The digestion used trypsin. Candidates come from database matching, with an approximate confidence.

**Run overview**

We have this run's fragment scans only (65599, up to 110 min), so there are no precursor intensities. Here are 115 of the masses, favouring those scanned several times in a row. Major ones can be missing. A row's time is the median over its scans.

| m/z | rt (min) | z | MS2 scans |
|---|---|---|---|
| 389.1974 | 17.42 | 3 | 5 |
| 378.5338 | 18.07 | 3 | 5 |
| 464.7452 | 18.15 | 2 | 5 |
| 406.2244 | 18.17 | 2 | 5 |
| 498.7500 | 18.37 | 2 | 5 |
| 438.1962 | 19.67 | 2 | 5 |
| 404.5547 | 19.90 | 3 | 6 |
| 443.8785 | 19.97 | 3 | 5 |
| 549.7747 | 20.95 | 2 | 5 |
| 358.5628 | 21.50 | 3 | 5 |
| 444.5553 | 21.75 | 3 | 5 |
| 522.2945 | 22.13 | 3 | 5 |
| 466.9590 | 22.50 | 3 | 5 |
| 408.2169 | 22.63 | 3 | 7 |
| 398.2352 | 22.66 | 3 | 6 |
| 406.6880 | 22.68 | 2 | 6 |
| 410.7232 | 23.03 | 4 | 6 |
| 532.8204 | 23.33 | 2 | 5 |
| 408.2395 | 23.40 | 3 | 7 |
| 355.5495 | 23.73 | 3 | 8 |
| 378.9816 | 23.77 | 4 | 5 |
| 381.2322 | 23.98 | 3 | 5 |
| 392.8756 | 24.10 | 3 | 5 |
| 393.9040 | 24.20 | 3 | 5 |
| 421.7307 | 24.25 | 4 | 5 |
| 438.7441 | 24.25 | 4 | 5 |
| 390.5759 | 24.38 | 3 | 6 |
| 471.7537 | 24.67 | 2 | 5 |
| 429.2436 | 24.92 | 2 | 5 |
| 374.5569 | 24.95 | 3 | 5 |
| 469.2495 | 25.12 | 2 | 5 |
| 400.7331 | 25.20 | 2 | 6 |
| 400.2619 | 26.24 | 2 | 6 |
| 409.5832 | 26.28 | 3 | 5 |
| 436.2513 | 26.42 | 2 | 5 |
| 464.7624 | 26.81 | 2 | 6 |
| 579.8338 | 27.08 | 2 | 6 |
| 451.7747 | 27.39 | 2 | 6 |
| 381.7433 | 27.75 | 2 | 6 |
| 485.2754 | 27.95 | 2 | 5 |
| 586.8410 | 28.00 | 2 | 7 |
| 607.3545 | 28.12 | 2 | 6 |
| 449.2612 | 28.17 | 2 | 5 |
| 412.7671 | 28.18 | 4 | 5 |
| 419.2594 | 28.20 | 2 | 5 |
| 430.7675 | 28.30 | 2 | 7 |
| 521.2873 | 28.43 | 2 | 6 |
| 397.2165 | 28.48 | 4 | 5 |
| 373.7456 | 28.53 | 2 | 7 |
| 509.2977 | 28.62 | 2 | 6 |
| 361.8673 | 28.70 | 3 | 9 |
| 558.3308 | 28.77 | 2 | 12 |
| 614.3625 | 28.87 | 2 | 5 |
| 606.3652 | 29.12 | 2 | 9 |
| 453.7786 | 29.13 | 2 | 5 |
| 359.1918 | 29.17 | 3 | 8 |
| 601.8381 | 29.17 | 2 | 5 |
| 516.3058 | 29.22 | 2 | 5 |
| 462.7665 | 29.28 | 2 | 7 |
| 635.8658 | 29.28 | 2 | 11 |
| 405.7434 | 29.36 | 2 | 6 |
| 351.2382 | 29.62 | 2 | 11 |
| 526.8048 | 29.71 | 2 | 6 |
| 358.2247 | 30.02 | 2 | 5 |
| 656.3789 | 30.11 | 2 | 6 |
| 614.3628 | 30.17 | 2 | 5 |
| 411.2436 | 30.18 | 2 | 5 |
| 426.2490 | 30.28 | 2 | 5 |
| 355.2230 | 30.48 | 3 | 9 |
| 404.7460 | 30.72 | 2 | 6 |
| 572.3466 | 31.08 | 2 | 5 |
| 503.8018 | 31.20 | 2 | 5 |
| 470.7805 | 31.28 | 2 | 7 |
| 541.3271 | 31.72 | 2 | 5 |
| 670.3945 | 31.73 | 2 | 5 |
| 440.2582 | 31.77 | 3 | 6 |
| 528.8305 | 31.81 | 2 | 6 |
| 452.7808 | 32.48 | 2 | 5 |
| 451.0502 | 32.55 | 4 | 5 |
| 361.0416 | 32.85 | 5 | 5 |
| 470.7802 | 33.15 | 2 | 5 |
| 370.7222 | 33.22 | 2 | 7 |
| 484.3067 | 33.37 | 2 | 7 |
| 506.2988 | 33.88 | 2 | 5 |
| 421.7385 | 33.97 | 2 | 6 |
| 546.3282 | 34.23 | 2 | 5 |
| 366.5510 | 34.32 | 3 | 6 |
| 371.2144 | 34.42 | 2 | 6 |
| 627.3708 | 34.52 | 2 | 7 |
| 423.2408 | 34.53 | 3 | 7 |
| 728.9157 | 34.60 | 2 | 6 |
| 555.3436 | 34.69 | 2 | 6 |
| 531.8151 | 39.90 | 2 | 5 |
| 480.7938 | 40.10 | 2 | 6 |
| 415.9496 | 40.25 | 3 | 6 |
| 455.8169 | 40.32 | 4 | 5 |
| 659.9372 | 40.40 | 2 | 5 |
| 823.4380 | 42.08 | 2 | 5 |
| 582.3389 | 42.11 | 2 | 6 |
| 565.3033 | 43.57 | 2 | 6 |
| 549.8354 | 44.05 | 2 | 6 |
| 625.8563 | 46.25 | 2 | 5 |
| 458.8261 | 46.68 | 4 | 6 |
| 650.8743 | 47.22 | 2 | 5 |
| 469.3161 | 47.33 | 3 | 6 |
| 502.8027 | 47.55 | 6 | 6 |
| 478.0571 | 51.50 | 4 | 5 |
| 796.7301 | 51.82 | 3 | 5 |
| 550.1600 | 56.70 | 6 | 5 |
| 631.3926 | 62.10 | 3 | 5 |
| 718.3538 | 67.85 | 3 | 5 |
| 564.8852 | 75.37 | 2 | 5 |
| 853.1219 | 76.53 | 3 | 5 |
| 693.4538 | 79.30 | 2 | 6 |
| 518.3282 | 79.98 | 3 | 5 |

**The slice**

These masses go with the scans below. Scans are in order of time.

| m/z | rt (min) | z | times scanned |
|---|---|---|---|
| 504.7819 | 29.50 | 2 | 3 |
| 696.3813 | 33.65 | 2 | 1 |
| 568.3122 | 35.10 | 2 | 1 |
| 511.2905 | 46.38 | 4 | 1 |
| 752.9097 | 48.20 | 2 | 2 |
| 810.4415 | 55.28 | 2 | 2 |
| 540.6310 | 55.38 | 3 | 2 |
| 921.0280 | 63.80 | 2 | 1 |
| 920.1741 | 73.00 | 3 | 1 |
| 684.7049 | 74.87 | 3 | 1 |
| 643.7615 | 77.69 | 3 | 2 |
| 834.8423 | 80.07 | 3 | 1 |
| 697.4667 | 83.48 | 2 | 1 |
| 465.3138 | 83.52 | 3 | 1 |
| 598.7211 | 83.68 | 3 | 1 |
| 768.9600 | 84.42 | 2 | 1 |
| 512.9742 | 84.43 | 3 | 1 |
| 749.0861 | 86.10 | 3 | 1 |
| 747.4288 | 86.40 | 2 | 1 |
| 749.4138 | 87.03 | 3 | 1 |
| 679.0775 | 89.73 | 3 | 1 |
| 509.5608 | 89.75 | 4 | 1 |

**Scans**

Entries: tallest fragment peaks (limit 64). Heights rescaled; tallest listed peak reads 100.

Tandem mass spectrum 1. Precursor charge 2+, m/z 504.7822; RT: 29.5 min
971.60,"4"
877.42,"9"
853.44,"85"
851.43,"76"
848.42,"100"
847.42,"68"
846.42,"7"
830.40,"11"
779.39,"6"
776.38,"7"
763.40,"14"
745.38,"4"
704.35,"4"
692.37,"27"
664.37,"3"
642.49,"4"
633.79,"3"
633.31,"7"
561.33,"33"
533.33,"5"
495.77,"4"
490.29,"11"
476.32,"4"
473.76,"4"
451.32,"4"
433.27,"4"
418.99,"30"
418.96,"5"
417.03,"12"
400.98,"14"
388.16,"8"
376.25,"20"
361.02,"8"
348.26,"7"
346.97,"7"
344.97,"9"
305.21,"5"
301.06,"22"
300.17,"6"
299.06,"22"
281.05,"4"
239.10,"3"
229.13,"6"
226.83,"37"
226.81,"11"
Candidates: {"[TMTpro]-AGGAMAAR": 0.85}
Explained peaks: 229.13 = y2-NH3, 300.17 = y3-NH3, 305.21 = tag ion, 348.26 = a1, 376.25 = b1, 433.27 = b2, 490.29 = b3, 495.77 = prec-H2O++, 533.33 = a4, 561.33 = b4, 633.31 = y7, 664.37 = a5, 692.37 = b5, 763.40 = b6

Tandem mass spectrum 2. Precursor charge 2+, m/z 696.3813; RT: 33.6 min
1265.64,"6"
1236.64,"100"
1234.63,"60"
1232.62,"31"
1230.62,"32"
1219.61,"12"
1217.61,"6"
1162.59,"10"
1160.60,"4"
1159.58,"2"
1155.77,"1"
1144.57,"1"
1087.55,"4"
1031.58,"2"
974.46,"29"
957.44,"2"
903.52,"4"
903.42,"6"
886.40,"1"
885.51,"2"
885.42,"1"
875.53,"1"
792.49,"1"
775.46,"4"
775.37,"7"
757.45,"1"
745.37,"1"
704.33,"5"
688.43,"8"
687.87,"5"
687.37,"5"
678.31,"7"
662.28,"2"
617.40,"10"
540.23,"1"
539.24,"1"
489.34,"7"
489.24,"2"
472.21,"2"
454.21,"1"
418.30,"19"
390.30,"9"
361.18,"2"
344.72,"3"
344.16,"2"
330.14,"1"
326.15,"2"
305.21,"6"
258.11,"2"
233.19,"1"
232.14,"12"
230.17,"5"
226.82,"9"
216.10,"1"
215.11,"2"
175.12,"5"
Candidates: {"[TMTpro]-IAQASQQEGR": 0.99}
Explained peaks: 175.12 = y1, 215.11 = y2-NH3, 232.14 = y2, 305.21 = tag ion, 344.16 = y3-NH3, 361.18 = y3, 390.30 = a1, 418.30 = b1, 472.21 = y4-NH3, 489.24 = y4, 489.34 = b2, 617.40 = b3, 687.37 = prec-H2O++, 687.87 = prec-NH3++, 688.43 = b4, 704.33 = y6, 757.45 = b5-H2O, 775.37 = y7, 775.46 = b5, 875.53 = a6, 885.42 = y8-H2O, 885.51 = b6-H2O, 886.40 = y8-NH3, 903.42 = y8, 903.52 = b6, 957.44 = y9-NH3, 974.46 = y9, 1031.58 = b7

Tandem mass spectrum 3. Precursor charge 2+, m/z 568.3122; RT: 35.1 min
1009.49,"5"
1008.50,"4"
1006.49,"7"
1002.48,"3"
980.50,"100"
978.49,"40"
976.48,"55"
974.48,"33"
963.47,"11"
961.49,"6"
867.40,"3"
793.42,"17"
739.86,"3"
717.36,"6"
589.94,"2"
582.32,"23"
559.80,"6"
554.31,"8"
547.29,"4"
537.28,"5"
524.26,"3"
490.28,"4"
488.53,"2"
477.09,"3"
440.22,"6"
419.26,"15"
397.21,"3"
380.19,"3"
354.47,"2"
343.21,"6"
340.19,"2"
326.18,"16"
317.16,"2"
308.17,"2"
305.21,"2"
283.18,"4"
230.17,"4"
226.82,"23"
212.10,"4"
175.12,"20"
Candidates: {"[TMTpro]-NYPNPAR": 0.95}
Explained peaks: 175.12 = y1, 305.21 = tag ion, 326.18 = y3-NH3, 343.21 = y3, 380.19 = int(PNPA), 419.26 = b1, 440.22 = y4-NH3, 537.28 = y5-NH3, 554.31 = y5, 559.80 = prec-NH3++, 582.32 = b2, 717.36 = y6, 793.42 = b4

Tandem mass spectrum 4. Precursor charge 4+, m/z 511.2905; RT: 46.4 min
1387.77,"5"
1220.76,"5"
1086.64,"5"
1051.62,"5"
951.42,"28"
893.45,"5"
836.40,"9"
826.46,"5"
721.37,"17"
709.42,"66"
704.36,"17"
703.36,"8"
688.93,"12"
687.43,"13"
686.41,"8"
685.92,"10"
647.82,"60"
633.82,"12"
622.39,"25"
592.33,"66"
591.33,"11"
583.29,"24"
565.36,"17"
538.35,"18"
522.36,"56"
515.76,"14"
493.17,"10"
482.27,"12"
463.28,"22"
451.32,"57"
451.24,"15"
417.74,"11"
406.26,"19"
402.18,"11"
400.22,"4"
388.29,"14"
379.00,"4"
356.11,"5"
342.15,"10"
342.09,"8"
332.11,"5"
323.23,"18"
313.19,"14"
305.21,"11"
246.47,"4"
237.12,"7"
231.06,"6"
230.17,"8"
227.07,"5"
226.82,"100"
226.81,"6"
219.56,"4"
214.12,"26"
Candidates: {"TYHK[TMTpro]ESDELIAK[TMTpro]": 0.99}
Explained peaks: 237.12 = a2, 305.21 = tag ion, 402.18 = b3, 417.74 = b4++, 451.32 = y1, 482.27 = b5++, 522.36 = y2, 583.29 = b7++, 647.82 = b8++, 704.36 = b9++

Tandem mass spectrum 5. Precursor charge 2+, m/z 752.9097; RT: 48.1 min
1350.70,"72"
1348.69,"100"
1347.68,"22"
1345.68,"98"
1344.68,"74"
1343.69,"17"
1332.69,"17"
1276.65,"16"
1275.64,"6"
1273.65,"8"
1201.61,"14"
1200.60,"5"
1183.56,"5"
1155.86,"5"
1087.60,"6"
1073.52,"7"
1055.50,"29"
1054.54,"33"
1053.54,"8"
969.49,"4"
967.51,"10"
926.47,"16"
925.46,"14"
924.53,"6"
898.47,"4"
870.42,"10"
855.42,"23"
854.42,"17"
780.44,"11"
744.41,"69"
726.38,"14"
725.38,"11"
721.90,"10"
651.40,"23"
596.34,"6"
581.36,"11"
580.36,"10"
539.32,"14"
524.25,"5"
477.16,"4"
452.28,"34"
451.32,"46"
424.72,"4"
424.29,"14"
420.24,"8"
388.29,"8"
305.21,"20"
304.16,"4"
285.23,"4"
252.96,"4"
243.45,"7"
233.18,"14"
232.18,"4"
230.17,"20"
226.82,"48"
Candidates: {"[TMTpro]-FSGEEAEK[TMTpro]": 0.99}
Explained peaks: 305.21 = tag ion, 424.29 = a1, 451.32 = y1, 452.28 = b1, 539.32 = b2, 580.36 = y2, 596.34 = b3, 651.40 = y3, 725.38 = b4, 780.44 = y4, 854.42 = b5, 925.46 = b6, 1053.54 = y7

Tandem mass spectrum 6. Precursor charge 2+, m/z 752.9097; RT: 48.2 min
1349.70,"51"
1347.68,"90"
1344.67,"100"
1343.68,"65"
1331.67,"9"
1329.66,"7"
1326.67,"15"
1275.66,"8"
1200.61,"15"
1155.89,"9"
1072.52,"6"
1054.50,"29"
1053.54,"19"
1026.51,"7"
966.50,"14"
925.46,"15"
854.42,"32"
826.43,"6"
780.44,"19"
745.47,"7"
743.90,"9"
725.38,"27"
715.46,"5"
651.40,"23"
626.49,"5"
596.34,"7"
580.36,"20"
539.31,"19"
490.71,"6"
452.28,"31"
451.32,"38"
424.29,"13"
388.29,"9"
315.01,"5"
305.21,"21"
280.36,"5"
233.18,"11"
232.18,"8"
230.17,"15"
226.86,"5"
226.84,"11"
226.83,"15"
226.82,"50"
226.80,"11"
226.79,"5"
Same precursor as scan 5 and at about the same time. Shared peaks include scan 5's b4, b5, b6, y1, y2, y3, y4 and y7.
Candidates: {"[TMTpro]-FSGEEAEK[TMTpro]": 0.99}
Explained peaks: 305.21 = tag ion, 424.29 = a1, 451.32 = y1, 452.28 = b1, 539.31 = b2, 580.36 = y2, 596.34 = b3, 651.40 = y3, 725.38 = b4, 743.90 = prec-H2O++, 780.44 = y4, 854.42 = b5, 925.46 = b6, 966.50 = y6, 1026.51 = a7, 1053.54 = y7, 1054.50 = b7

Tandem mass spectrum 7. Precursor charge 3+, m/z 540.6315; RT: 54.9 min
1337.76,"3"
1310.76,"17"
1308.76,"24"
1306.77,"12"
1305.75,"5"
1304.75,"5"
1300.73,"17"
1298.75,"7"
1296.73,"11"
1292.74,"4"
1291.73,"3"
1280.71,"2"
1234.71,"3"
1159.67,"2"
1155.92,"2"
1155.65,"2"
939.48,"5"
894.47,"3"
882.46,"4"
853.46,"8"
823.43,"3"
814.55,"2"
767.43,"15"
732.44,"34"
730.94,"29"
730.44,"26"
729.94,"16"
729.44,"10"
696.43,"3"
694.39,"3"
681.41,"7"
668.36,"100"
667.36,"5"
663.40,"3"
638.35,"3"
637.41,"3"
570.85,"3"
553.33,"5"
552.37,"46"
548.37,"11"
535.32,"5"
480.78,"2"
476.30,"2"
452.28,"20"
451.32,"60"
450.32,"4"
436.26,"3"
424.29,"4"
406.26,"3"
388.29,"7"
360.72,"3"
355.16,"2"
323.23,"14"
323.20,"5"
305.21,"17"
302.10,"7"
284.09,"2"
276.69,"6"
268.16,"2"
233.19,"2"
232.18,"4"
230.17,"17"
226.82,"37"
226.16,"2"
Candidates: {"[TMTpro]-FTDVN[Deamidated]GETK[TMTpro]": 0.99}
Explained peaks: 226.16 = y1++, 276.69 = y2++, 284.09 = int(N[Deamidated]GE-H2O), 302.10 = int(N[Deamidated]GE), 305.21 = tag ion, 360.72 = y4-H2O++, 424.29 = a1, 451.32 = y1, 452.28 = b1, 535.32 = b2-H2O, 552.37 = y2, 553.33 = b2, 663.40 = y3-H2O, 668.36 = b3, 681.41 = y3, 767.43 = b4, 853.46 = y5, 882.46 = b5, 939.48 = b6

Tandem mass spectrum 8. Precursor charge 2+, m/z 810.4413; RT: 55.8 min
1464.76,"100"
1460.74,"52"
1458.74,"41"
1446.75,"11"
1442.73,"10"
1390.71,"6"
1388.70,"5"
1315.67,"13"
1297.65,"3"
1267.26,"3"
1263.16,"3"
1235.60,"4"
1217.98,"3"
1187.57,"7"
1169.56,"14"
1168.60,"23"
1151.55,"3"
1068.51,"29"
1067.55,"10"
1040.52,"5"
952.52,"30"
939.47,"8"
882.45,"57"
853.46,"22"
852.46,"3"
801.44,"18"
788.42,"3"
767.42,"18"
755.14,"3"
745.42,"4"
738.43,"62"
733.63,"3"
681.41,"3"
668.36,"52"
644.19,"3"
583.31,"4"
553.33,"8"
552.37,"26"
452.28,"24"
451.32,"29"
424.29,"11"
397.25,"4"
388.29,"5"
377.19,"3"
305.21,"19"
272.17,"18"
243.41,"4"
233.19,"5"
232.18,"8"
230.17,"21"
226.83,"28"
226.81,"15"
Same neutral mass as scan 7, in a different charge state. Shared peaks include that scan's b3, b4, b5, b6, y1, y2, y3 and y5.
Candidates: {"[TMTpro]-FTDVN[Deamidated]GETK[TMTpro]": 0.99}
Explained peaks: 305.21 = tag ion, 424.29 = a1, 451.32 = y1, 452.28 = b1, 552.37 = y2, 553.33 = b2, 668.36 = b3, 681.41 = y3, 738.43 = y4, 767.42 = b4, 801.44 = prec-H2O++, 853.46 = y5, 882.45 = b5, 939.47 = b6, 952.52 = y6, 1040.52 = a7, 1067.55 = y7, 1068.51 = b7, 1151.55 = b8-H2O, 1168.60 = y8, 1169.56 = b8

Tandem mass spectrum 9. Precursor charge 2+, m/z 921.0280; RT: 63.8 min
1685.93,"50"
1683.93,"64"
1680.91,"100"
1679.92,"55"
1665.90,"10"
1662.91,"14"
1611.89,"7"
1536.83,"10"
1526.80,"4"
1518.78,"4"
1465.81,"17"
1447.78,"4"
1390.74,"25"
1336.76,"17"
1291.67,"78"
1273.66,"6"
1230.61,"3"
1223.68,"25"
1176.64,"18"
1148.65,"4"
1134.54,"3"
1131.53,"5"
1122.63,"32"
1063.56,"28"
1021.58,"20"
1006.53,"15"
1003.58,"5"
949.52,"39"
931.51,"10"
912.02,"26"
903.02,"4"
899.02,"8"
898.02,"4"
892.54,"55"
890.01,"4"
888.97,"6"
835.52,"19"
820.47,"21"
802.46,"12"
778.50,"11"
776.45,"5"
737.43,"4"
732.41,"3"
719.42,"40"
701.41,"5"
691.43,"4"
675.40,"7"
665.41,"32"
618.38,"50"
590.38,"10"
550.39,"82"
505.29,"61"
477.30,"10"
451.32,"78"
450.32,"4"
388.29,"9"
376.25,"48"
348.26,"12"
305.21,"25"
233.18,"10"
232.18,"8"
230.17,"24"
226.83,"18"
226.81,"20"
Candidates: {"[TMTpro]-AELTTEGGLDVK[TMTpro]": 0.99}
Explained peaks: 305.21 = tag ion, 348.26 = a1, 376.25 = b1, 451.32 = y1, 477.30 = a2, 505.29 = b2, 550.39 = y2, 590.38 = a3, 618.38 = b3, 665.41 = y3, 691.43 = a4, 701.41 = b4-H2O, 719.42 = b4, 778.50 = y4, 802.46 = b5-H2O, 820.47 = b5, 835.52 = y5, 892.54 = y6, 912.02 = prec-H2O++, 931.51 = b6-H2O, 949.52 = b6, 1003.58 = y7-H2O, 1006.53 = b7, 1021.58 = y7, 1063.56 = b8, 1122.63 = y8, 1148.65 = a9, 1176.64 = b9, 1223.68 = y9, 1273.66 = b10-H2O, 1291.67 = b10, 1336.76 = y10, 1390.74 = b11, 1447.78 = y11-H2O, 1465.81 = y11

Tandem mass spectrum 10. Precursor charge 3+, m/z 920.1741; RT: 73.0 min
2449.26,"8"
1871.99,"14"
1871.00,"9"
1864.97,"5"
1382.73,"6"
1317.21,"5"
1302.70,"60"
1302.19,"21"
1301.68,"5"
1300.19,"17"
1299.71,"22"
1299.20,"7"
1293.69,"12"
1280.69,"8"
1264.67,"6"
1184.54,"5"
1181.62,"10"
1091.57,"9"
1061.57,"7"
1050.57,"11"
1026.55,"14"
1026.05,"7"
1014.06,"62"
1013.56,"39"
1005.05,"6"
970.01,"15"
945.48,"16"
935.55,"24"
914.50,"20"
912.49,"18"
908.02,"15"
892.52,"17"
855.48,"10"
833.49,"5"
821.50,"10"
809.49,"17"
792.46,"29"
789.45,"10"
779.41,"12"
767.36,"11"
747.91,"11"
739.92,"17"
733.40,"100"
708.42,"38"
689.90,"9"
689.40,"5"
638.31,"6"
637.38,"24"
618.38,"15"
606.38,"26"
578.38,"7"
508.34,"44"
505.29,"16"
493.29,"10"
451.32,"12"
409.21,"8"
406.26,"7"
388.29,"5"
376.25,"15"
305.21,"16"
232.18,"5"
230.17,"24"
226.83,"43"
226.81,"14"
Candidates: {"[TMTpro]-AELDPDK[TMTpro]TVMDNLAEGK[TMTpro]": 0.99}
Explained peaks: 305.21 = tag ion, 376.25 = b1, 451.32 = y1, 505.29 = b2, 508.34 = y2, 618.38 = b3, 637.38 = y3, 689.40 = b7++, 689.90 = b7++ isotope, 708.42 = y4, 733.40 = b4, 739.92 = b8++, 789.45 = b9++, 821.50 = y5, 912.49 = b11++, 914.50 = prec-NH3+++, 935.55 = y6, 945.48 = b6, 1005.05 = y13-NH3++, 1013.56 = y13++, 1014.06 = y13++ isotope, 1026.05 = b13++, 1026.55 = b13++ isotope, 1050.57 = y7, 1061.57 = b14++, 1181.62 = y8, 1280.69 = y9

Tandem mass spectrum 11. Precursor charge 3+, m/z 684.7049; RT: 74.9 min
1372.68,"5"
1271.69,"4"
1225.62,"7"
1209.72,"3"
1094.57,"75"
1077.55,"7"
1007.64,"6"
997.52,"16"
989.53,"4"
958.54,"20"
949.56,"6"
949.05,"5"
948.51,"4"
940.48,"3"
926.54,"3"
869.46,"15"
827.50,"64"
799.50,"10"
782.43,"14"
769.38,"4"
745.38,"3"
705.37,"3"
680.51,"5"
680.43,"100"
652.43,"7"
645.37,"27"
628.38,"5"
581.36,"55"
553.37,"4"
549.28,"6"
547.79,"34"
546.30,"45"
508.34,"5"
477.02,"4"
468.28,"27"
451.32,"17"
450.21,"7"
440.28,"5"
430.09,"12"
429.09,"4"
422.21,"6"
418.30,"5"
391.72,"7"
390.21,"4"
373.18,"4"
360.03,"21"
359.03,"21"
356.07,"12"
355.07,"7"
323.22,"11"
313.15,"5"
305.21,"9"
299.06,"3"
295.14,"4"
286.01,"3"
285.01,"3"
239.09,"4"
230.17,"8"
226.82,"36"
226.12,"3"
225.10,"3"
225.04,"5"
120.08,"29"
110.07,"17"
Candidates: {"[TMTpro]-YLVFMPGASHVGVSQR": 0.99}
Explained peaks: 110.07 = immonium H, 120.08 = immonium F, 225.10 = int(SH), 226.12 = int(PGA), 305.21 = tag ion, 313.15 = int(PGAS), 373.18 = y3-NH3, 390.21 = y3, 391.72 = y7++, 440.28 = a1, 450.21 = int(PGASH), 468.28 = b1, 546.30 = y5, 547.79 = y11++, 549.28 = int(PGASHV), 553.37 = a2, 581.36 = b2, 645.37 = y6, 652.43 = a3, 680.43 = b3, 782.43 = y7, 799.50 = a4, 827.50 = b4, 869.46 = y8, 958.54 = b5, 997.52 = y10, 1077.55 = y11-NH3, 1094.57 = y11, 1225.62 = y12, 1372.68 = y13

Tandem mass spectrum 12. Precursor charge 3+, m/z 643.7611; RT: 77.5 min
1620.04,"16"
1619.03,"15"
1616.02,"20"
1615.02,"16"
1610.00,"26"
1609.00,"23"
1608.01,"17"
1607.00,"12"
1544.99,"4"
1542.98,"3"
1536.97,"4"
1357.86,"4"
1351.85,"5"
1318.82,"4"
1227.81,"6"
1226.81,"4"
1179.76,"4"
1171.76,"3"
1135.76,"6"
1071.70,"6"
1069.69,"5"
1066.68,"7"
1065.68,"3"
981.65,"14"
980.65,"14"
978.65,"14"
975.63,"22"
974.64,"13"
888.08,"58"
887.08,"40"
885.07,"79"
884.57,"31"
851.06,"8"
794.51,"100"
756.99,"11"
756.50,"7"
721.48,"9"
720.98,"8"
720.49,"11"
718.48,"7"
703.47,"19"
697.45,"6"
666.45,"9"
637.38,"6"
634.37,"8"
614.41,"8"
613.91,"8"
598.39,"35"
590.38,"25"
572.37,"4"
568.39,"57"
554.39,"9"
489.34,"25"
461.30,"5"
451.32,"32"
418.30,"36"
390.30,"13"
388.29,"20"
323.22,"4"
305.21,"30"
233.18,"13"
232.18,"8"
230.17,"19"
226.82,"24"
Candidates: {"[TMTpro]-LATLK[TMTpro]PVFK[TMTpro]": 0.99}
Explained peaks: 305.21 = tag ion, 390.30 = a1, 418.30 = b1, 451.32 = y1, 489.34 = b2, 568.39 = b5++, 572.37 = b3-H2O, 590.38 = b3, 598.39 = y2, 613.91 = y5++, 614.41 = y5++ isotope, 666.45 = b7++, 697.45 = y3, 703.47 = b4, 718.48 = int(ATLK[TMTpro]), 720.98 = y7++, 721.48 = y7++ isotope, 756.50 = y8++, 756.99 = y8++ isotope, 794.51 = y4, 1135.76 = b5, 1226.81 = y5, 1227.81 = y5 isotope

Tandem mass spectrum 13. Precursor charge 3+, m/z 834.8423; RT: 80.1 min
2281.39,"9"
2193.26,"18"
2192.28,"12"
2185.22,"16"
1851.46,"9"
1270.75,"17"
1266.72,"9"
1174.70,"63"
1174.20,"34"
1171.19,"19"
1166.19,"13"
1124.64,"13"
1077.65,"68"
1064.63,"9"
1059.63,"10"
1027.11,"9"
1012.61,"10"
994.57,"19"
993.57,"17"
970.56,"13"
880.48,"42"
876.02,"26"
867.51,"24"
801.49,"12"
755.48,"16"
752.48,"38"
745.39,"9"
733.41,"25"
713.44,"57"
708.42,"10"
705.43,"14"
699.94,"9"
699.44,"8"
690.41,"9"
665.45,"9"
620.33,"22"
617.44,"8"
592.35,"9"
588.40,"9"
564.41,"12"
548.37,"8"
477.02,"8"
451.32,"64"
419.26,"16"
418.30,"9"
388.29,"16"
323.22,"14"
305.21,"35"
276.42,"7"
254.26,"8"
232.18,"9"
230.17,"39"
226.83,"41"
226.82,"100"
Candidates: {"[TMTpro]-NNSLFIK[TMTpro]PLDSTLK[TMTpro]": 0.99}
Explained peaks: 305.21 = tag ion, 419.26 = b1, 451.32 = y1, 564.41 = y2, 592.35 = a3, 620.33 = b3, 665.45 = y3, 705.43 = a4, 713.44 = b7++, 733.41 = b4, 752.48 = y4, 755.48 = y8++, 867.51 = y5, 876.02 = b10++, 880.48 = b5, 993.57 = b6, 994.57 = b6 isotope, 1059.63 = y7-H2O, 1077.65 = y7

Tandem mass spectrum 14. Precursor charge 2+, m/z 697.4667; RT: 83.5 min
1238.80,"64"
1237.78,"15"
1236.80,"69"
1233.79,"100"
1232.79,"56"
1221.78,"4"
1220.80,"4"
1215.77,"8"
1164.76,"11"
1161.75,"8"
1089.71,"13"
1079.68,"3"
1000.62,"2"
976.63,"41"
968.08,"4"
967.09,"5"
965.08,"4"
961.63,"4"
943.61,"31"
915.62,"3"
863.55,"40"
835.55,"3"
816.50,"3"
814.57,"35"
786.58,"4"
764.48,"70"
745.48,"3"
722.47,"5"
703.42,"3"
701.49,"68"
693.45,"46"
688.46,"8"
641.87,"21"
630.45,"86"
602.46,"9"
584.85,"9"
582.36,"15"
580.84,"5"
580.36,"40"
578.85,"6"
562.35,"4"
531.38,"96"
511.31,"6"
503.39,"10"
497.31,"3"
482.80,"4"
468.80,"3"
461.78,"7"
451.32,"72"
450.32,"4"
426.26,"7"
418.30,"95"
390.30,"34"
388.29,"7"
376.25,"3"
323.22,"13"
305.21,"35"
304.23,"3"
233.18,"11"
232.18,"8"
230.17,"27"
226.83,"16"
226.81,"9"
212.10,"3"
Candidates: {"[TMTpro]-LLVALEK[TMTpro]": 0.95}
Explained peaks: 305.21 = tag ion, 390.30 = a1, 418.30 = b1, 451.32 = y1, 503.39 = a2, 531.38 = b2, 562.35 = y2-H2O, 580.36 = y2, 602.46 = a3, 630.45 = b3, 688.46 = prec-H2O++, 693.45 = y3, 701.49 = b4, 764.48 = y4, 786.58 = a5, 814.57 = b5, 863.55 = y5, 915.62 = a6, 943.61 = b6, 976.63 = y6

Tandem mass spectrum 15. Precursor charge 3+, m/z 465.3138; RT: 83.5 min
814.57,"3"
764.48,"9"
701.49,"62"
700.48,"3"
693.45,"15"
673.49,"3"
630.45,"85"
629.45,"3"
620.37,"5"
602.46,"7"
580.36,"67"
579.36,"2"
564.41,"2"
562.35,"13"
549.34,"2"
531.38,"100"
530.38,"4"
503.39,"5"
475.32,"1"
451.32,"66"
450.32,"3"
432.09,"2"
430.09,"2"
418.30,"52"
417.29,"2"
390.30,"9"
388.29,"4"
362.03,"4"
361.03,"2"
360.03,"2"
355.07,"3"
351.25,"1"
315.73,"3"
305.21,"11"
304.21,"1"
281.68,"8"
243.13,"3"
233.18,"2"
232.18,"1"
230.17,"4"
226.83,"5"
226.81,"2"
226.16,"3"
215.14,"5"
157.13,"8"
Same neutral mass as scan 14, at another charge and at about the same time. The peaks in common include that scan's b2, b3, b4, b5, y1, y2, y3 and y4.
Candidates: {"[TMTpro]-LLVALEK[TMTpro]": 0.90}
Explained peaks: 215.14 = int(LE-CO), 226.16 = y1++, 243.13 = int(LE), 281.68 = y2-H2O++, 305.21 = tag ion, 390.30 = a1, 418.30 = b1, 451.32 = y1, 503.39 = a2, 531.38 = b2, 562.35 = y2-H2O, 580.36 = y2, 602.46 = a3, 630.45 = b3, 673.49 = a4, 693.45 = y3, 701.49 = b4, 764.48 = y4, 814.57 = b5

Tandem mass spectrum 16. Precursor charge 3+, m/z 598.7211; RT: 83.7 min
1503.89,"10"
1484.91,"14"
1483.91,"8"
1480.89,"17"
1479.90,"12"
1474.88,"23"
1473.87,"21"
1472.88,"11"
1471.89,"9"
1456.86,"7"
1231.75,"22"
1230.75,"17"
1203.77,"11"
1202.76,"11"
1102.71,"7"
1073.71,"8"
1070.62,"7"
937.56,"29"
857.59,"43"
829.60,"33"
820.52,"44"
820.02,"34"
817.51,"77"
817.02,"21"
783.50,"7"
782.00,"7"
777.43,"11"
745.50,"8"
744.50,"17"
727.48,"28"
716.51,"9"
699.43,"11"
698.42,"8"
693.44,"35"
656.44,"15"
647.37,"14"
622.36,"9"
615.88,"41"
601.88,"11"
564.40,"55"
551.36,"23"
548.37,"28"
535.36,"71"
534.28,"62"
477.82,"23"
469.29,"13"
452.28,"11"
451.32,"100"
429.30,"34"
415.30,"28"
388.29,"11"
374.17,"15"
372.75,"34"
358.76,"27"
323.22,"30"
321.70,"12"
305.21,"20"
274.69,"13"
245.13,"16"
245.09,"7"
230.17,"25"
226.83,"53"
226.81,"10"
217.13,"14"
Candidates: {"[TMTpro]-RLVALPFELK[TMTpro]": 0.99}
Explained peaks: 305.21 = tag ion, 372.75 = b4++, 374.17 = int(PFE), 429.30 = b5++, 451.32 = y1, 469.29 = y5++, 477.82 = b6++, 551.36 = b7++, 564.40 = y2, 615.88 = b8++, 656.44 = b3-NH3, 693.44 = y3, 716.51 = a4, 727.48 = b4-NH3, 744.50 = b4, 829.60 = a5, 857.59 = b5, 937.56 = y5, 1202.76 = a8, 1203.77 = a8 isotope, 1230.75 = b8, 1231.75 = b8 isotope

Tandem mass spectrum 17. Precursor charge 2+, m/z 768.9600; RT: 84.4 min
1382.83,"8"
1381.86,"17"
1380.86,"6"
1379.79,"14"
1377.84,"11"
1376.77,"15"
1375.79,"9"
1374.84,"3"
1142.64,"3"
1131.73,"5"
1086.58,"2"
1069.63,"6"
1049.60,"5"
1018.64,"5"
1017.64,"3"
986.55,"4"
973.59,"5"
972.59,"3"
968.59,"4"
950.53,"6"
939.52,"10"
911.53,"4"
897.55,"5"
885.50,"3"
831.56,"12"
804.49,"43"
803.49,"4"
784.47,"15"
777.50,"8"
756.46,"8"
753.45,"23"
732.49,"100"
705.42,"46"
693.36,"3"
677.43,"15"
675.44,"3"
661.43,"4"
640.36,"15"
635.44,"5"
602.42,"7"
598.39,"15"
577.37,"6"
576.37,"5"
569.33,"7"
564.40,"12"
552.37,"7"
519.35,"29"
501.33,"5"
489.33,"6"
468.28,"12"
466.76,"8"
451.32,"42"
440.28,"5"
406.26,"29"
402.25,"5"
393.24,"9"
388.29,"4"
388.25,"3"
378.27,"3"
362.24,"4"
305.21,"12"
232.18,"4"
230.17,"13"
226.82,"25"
Candidates: {"[TMTpro]-YTALWFK[TMTpro]": 0.99}
Explained peaks: 305.21 = tag ion, 440.28 = a1, 451.32 = y1, 468.28 = b1, 569.33 = b2, 598.39 = y2, 640.36 = b3, 753.45 = b4, 784.47 = y3, 897.55 = y4, 911.53 = a5, 939.52 = b5, 968.59 = y5, 1069.63 = y6, 1086.58 = b6
Another precursor seems to contribute: [TMTpro]-TLWVPALK[TMTpro], charge 2, m/z 768.49; its peaks: 519.35 = b2, 564.40 = y2, 635.44 = y3, 705.42 = b3, 732.49 = y4, 804.49 = b4, 831.56 = y5, 972.59 = b6, 1017.64 = y6

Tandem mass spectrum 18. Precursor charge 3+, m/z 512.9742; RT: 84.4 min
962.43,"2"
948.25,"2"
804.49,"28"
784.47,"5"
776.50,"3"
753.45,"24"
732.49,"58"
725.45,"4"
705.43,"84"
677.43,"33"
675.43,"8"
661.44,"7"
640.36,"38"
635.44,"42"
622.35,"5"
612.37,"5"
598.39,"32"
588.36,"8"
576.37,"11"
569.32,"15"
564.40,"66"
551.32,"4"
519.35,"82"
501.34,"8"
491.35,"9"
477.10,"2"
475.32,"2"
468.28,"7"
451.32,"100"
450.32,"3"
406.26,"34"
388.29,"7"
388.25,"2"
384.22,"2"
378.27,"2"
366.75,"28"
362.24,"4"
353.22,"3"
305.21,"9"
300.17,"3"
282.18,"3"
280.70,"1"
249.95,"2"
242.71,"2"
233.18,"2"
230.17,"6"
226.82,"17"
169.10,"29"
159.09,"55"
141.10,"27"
Same neutral mass as scan 17, at another charge and at about the same time. Recurring here: scan 17's b1, b2, b3, b4, y1, y2 and y3.
Candidates: {"[TMTpro]-YTALWFK[TMTpro]": 0.99}
Explained peaks: 159.09 = immonium W, 305.21 = tag ion, 384.22 = y3-NH3++, 451.32 = y1, 468.28 = b1, 551.32 = b2-H2O, 569.32 = b2, 598.39 = y2, 612.37 = a3, 622.35 = b3-H2O, 640.36 = b3, 725.45 = a4, 753.45 = b4, 784.47 = y3

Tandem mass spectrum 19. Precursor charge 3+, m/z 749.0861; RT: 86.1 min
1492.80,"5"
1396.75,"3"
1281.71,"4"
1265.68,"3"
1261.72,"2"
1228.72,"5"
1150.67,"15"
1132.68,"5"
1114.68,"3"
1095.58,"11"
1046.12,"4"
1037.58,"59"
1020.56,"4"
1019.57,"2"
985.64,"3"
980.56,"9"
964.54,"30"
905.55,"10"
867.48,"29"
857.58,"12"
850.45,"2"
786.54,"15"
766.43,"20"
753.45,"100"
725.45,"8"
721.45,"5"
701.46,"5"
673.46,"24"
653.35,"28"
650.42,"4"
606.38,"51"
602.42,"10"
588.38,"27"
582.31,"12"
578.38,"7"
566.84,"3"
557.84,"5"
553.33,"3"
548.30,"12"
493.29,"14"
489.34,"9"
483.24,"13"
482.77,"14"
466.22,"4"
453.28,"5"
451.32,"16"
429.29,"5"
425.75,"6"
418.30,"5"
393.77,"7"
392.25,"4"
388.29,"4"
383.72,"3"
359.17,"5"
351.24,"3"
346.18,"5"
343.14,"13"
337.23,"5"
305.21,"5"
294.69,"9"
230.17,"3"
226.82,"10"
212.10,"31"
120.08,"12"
Candidates: {"[TMTpro]-STIFPNMIGLTIAVHNGR": 0.99}
Explained peaks: 120.08 = immonium F, 212.10 = int(PN), 305.21 = tag ion, 343.14 = int(PNM), 346.18 = y3, 359.17 = int(FPN), 383.72 = y7++, 392.25 = b1, 466.22 = y4-NH3, 483.24 = y4, 493.29 = b2, 578.38 = a3, 582.31 = y5, 606.38 = b3, 653.35 = y6, 725.45 = a4, 753.45 = b4, 766.43 = y7, 850.45 = y8-NH3, 867.48 = y8, 964.54 = b6, 980.56 = y9, 1019.57 = y10-H2O, 1020.56 = y10-NH3, 1037.58 = y10, 1095.58 = b7, 1150.67 = y11, 1265.68 = b9, 1281.71 = y12, 1492.80 = y14
Another precursor seems to contribute: [TMTpro]-LAIALAQEGGIGFIHK[TMTpro], charge 3, m/z 749.45; its peaks: 451.32 = y1, 489.34 = b2, 588.38 = y2, 602.42 = b3, 673.46 = b4, 701.46 = y3, 786.54 = b5, 857.58 = b6, 905.55 = y5, 985.64 = b7, 1114.68 = b8, 1132.68 = y8, 1228.72 = b10, 1261.72 = y9

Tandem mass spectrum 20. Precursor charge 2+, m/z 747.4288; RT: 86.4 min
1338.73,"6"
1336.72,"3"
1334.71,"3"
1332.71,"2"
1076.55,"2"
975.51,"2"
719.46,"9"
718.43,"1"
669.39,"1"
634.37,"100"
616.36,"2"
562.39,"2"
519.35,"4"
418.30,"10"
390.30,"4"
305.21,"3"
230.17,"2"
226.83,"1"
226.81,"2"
Candidates: {"[TMTpro]-ITPGMLMASLR": 0.60}
Explained peaks: 305.21 = tag ion, 390.30 = a1, 418.30 = b1, 519.35 = b2, 975.51 = y9, 1076.55 = y10

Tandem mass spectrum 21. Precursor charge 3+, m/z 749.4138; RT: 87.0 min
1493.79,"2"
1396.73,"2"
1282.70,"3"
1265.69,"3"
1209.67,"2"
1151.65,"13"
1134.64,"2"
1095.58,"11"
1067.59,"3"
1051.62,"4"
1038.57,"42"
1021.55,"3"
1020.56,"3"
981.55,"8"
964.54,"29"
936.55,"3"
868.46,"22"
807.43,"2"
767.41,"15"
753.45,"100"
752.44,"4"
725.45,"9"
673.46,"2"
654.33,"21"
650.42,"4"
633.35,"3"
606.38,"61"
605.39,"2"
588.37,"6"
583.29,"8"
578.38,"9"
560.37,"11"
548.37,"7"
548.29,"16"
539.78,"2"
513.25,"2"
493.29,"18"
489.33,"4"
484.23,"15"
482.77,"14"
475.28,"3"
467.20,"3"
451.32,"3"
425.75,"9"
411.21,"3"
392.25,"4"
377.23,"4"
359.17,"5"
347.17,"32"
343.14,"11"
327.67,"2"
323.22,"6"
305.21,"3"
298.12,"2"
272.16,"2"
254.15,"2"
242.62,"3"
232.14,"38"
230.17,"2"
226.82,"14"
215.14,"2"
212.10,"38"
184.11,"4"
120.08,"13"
Against scan 19, this peptide measures about 0.98 Da heavier. Shared peaks include that scan's b1, b2, b3, b4, b6, b7 and b9. Shifted by that mass: scan 19's y3 to 347.17, y4 to 484.23, y5 to 583.29, y6 to 654.33, y7 to 767.41.
Candidates: {"[TMTpro]-STIFPNMIGLTIAVHN[Deamidated]GR": 0.99}
Explained peaks: 120.08 = immonium F, 184.11 = int(PN-CO), 212.10 = int(PN), 215.14 = int(TI), 232.14 = y2, 242.62 = y4++, 254.15 = int(GLT-H2O), 272.16 = int(GLT), 305.21 = tag ion, 327.67 = y6++, 343.14 = int(PNM), 347.17 = y3, 359.17 = int(FPN), 392.25 = b1, 467.20 = y4-NH3, 475.28 = b2-H2O, 484.23 = y4, 493.29 = b2, 513.25 = int(PNMIG), 578.38 = a3, 583.29 = y5, 588.37 = b3-H2O, 606.38 = b3, 654.33 = y6, 725.45 = a4, 753.45 = b4, 767.41 = y7, 868.46 = y8, 936.55 = a6, 964.54 = b6, 981.55 = y9, 1020.56 = y10-H2O, 1021.55 = y10-NH3, 1038.57 = y10, 1067.59 = a7, 1095.58 = b7, 1151.65 = y11, 1265.69 = b9, 1282.70 = y12, 1396.73 = y13, 1493.79 = y14

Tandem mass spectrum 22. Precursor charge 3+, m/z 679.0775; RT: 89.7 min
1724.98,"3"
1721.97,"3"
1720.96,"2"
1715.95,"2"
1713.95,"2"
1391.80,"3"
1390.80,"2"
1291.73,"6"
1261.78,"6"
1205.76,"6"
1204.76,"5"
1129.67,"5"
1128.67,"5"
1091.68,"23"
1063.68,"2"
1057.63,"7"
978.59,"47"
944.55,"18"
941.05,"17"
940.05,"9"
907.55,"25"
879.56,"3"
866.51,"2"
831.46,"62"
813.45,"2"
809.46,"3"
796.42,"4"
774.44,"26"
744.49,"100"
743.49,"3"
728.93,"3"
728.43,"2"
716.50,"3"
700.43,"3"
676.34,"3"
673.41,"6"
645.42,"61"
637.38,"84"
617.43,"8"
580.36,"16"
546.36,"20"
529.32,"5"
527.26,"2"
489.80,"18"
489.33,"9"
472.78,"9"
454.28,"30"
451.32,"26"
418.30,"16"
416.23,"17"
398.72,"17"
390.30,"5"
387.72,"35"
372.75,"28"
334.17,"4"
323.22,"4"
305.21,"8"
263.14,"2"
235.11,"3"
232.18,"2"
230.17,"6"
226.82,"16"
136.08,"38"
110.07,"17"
Candidates: {"[TMTpro]-LAGVVYALIGHGEK[TMTpro]": 0.85, "[TMTpro]-LAGVVYALLGHGEK[TMTpro]": 0.10}
Explained peaks (top candidate): 110.07 = immonium H, 136.08 = immonium Y, 235.11 = int(YA), 263.14 = int(VY), 305.21 = tag ion, 334.17 = int(VYA), 387.72 = y4++, 390.30 = a1, 416.23 = y5++, 418.30 = b1, 451.32 = y1, 472.78 = y6++, 489.33 = b2, 529.32 = y7++, 546.36 = b3, 580.36 = y2, 617.43 = a4, 637.38 = y3, 645.42 = b4, 673.41 = prec-NH3+++, 716.50 = a5, 728.43 = b12++, 728.93 = b12++ isotope, 744.49 = b5, 774.44 = y4, 809.46 = y13++, 813.45 = y5-H2O, 831.46 = y5, 879.56 = a6, 907.55 = b6, 944.55 = y6, 978.59 = b7, 1057.63 = y7, 1063.68 = a8, 1091.68 = b8, 1128.67 = y8, 1129.67 = y8 isotope, 1204.76 = b9, 1205.76 = b9 isotope, 1261.78 = b10, 1291.73 = y9, 1390.80 = y10, 1391.80 = y10 isotope

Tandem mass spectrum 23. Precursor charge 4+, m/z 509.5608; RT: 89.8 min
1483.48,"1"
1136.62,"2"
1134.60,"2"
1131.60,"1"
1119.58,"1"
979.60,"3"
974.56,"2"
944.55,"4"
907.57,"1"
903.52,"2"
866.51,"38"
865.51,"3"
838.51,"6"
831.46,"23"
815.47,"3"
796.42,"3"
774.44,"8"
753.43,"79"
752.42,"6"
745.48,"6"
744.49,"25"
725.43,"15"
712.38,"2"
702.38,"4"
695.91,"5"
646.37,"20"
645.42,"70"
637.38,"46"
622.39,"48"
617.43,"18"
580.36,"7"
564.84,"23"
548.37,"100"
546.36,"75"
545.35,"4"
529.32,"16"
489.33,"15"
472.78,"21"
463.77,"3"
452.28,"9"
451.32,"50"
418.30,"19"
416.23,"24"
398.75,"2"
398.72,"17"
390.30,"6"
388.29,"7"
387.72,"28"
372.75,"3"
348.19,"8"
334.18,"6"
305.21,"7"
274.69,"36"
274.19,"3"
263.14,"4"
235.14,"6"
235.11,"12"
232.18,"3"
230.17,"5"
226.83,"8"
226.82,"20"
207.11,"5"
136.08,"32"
The same neutral mass as scan 22, at another charge and at about the same time. Recurring here: that scan's y3, y4, y4++, y5, y5++, y6, y6++ and y7++.
Candidates: {"[TMTpro]-LAGVVYALIGHGEK[TMTpro]": 0.85, "[TMTpro]-LAGVVYALLGHGEK[TMTpro]": 0.10}
Explained peaks (top candidate): 136.08 = immonium Y, 207.11 = int(YA-CO), 235.11 = int(YA), 235.14 = int(VY-CO), 263.14 = int(VY), 305.21 = tag ion, 334.18 = int(VYA), 348.19 = int(YAL), 387.72 = y4++, 390.30 = a1, 416.23 = y5++, 418.30 = b1, 451.32 = y1, 463.77 = y6-H2O++, 472.78 = y6++, 489.33 = b2, 529.32 = y7++, 546.36 = b3, 564.84 = y8++, 580.36 = y2, 617.43 = a4, 637.38 = y3, 645.42 = b4, 646.37 = y9++, 695.91 = y10++, 744.49 = b5, 774.44 = y4, 831.46 = y5, 944.55 = y6
Another precursor seems to contribute: [TMTpro]-FLGMIIPK[TMTpro], charge 3, m/z 509.66; its peaks: 548.37 = y2, 622.39 = b3, 753.43 = b4, 866.51 = b5, 979.60 = b6

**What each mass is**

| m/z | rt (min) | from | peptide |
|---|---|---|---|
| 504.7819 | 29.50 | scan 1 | [TMTpro]-AGGAMAAR |
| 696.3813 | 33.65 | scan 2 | [TMTpro]-IAQASQQEGR |
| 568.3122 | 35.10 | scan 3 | [TMTpro]-NYPNPAR |
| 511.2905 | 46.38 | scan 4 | TYHK[TMTpro]ESDELIAK[TMTpro] |
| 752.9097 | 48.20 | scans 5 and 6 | [TMTpro]-FSGEEAEK[TMTpro] |
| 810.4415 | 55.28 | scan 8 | [TMTpro]-FTDVN[Deamidated]GETK[TMTpro] |
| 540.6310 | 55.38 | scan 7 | [TMTpro]-FTDVN[Deamidated]GETK[TMTpro] |
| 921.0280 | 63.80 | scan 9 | [TMTpro]-AELTTEGGLDVK[TMTpro] |
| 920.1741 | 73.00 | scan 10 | [TMTpro]-AELDPDK[TMTpro]TVMDNLAEGK[TMTpro] |
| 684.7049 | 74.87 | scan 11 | [TMTpro]-YLVFMPGASHVGVSQR |
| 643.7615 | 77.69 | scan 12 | [TMTpro]-LATLK[TMTpro]PVFK[TMTpro] |
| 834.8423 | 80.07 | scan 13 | [TMTpro]-NNSLFIK[TMTpro]PLDSTLK[TMTpro] |
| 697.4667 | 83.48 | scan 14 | [TMTpro]-LLVALEK[TMTpro] |
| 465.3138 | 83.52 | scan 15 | [TMTpro]-LLVALEK[TMTpro] |
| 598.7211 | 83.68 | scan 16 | [TMTpro]-RLVALPFELK[TMTpro] |
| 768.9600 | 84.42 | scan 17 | [TMTpro]-YTALWFK[TMTpro] |
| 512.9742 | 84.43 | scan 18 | [TMTpro]-YTALWFK[TMTpro] |
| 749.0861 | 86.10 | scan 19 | [TMTpro]-STIFPNMIGLTIAVHNGR |
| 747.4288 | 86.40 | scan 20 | [TMTpro]-ITPGMLMASLR (uncertain) |
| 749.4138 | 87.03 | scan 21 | [TMTpro]-STIFPNMIGLTIAVHN[Deamidated]GR |
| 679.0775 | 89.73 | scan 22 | [TMTpro]-LAGVVYALIGHGEK[TMTpro] |
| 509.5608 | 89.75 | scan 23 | [TMTpro]-LAGVVYALIGHGEK[TMTpro] |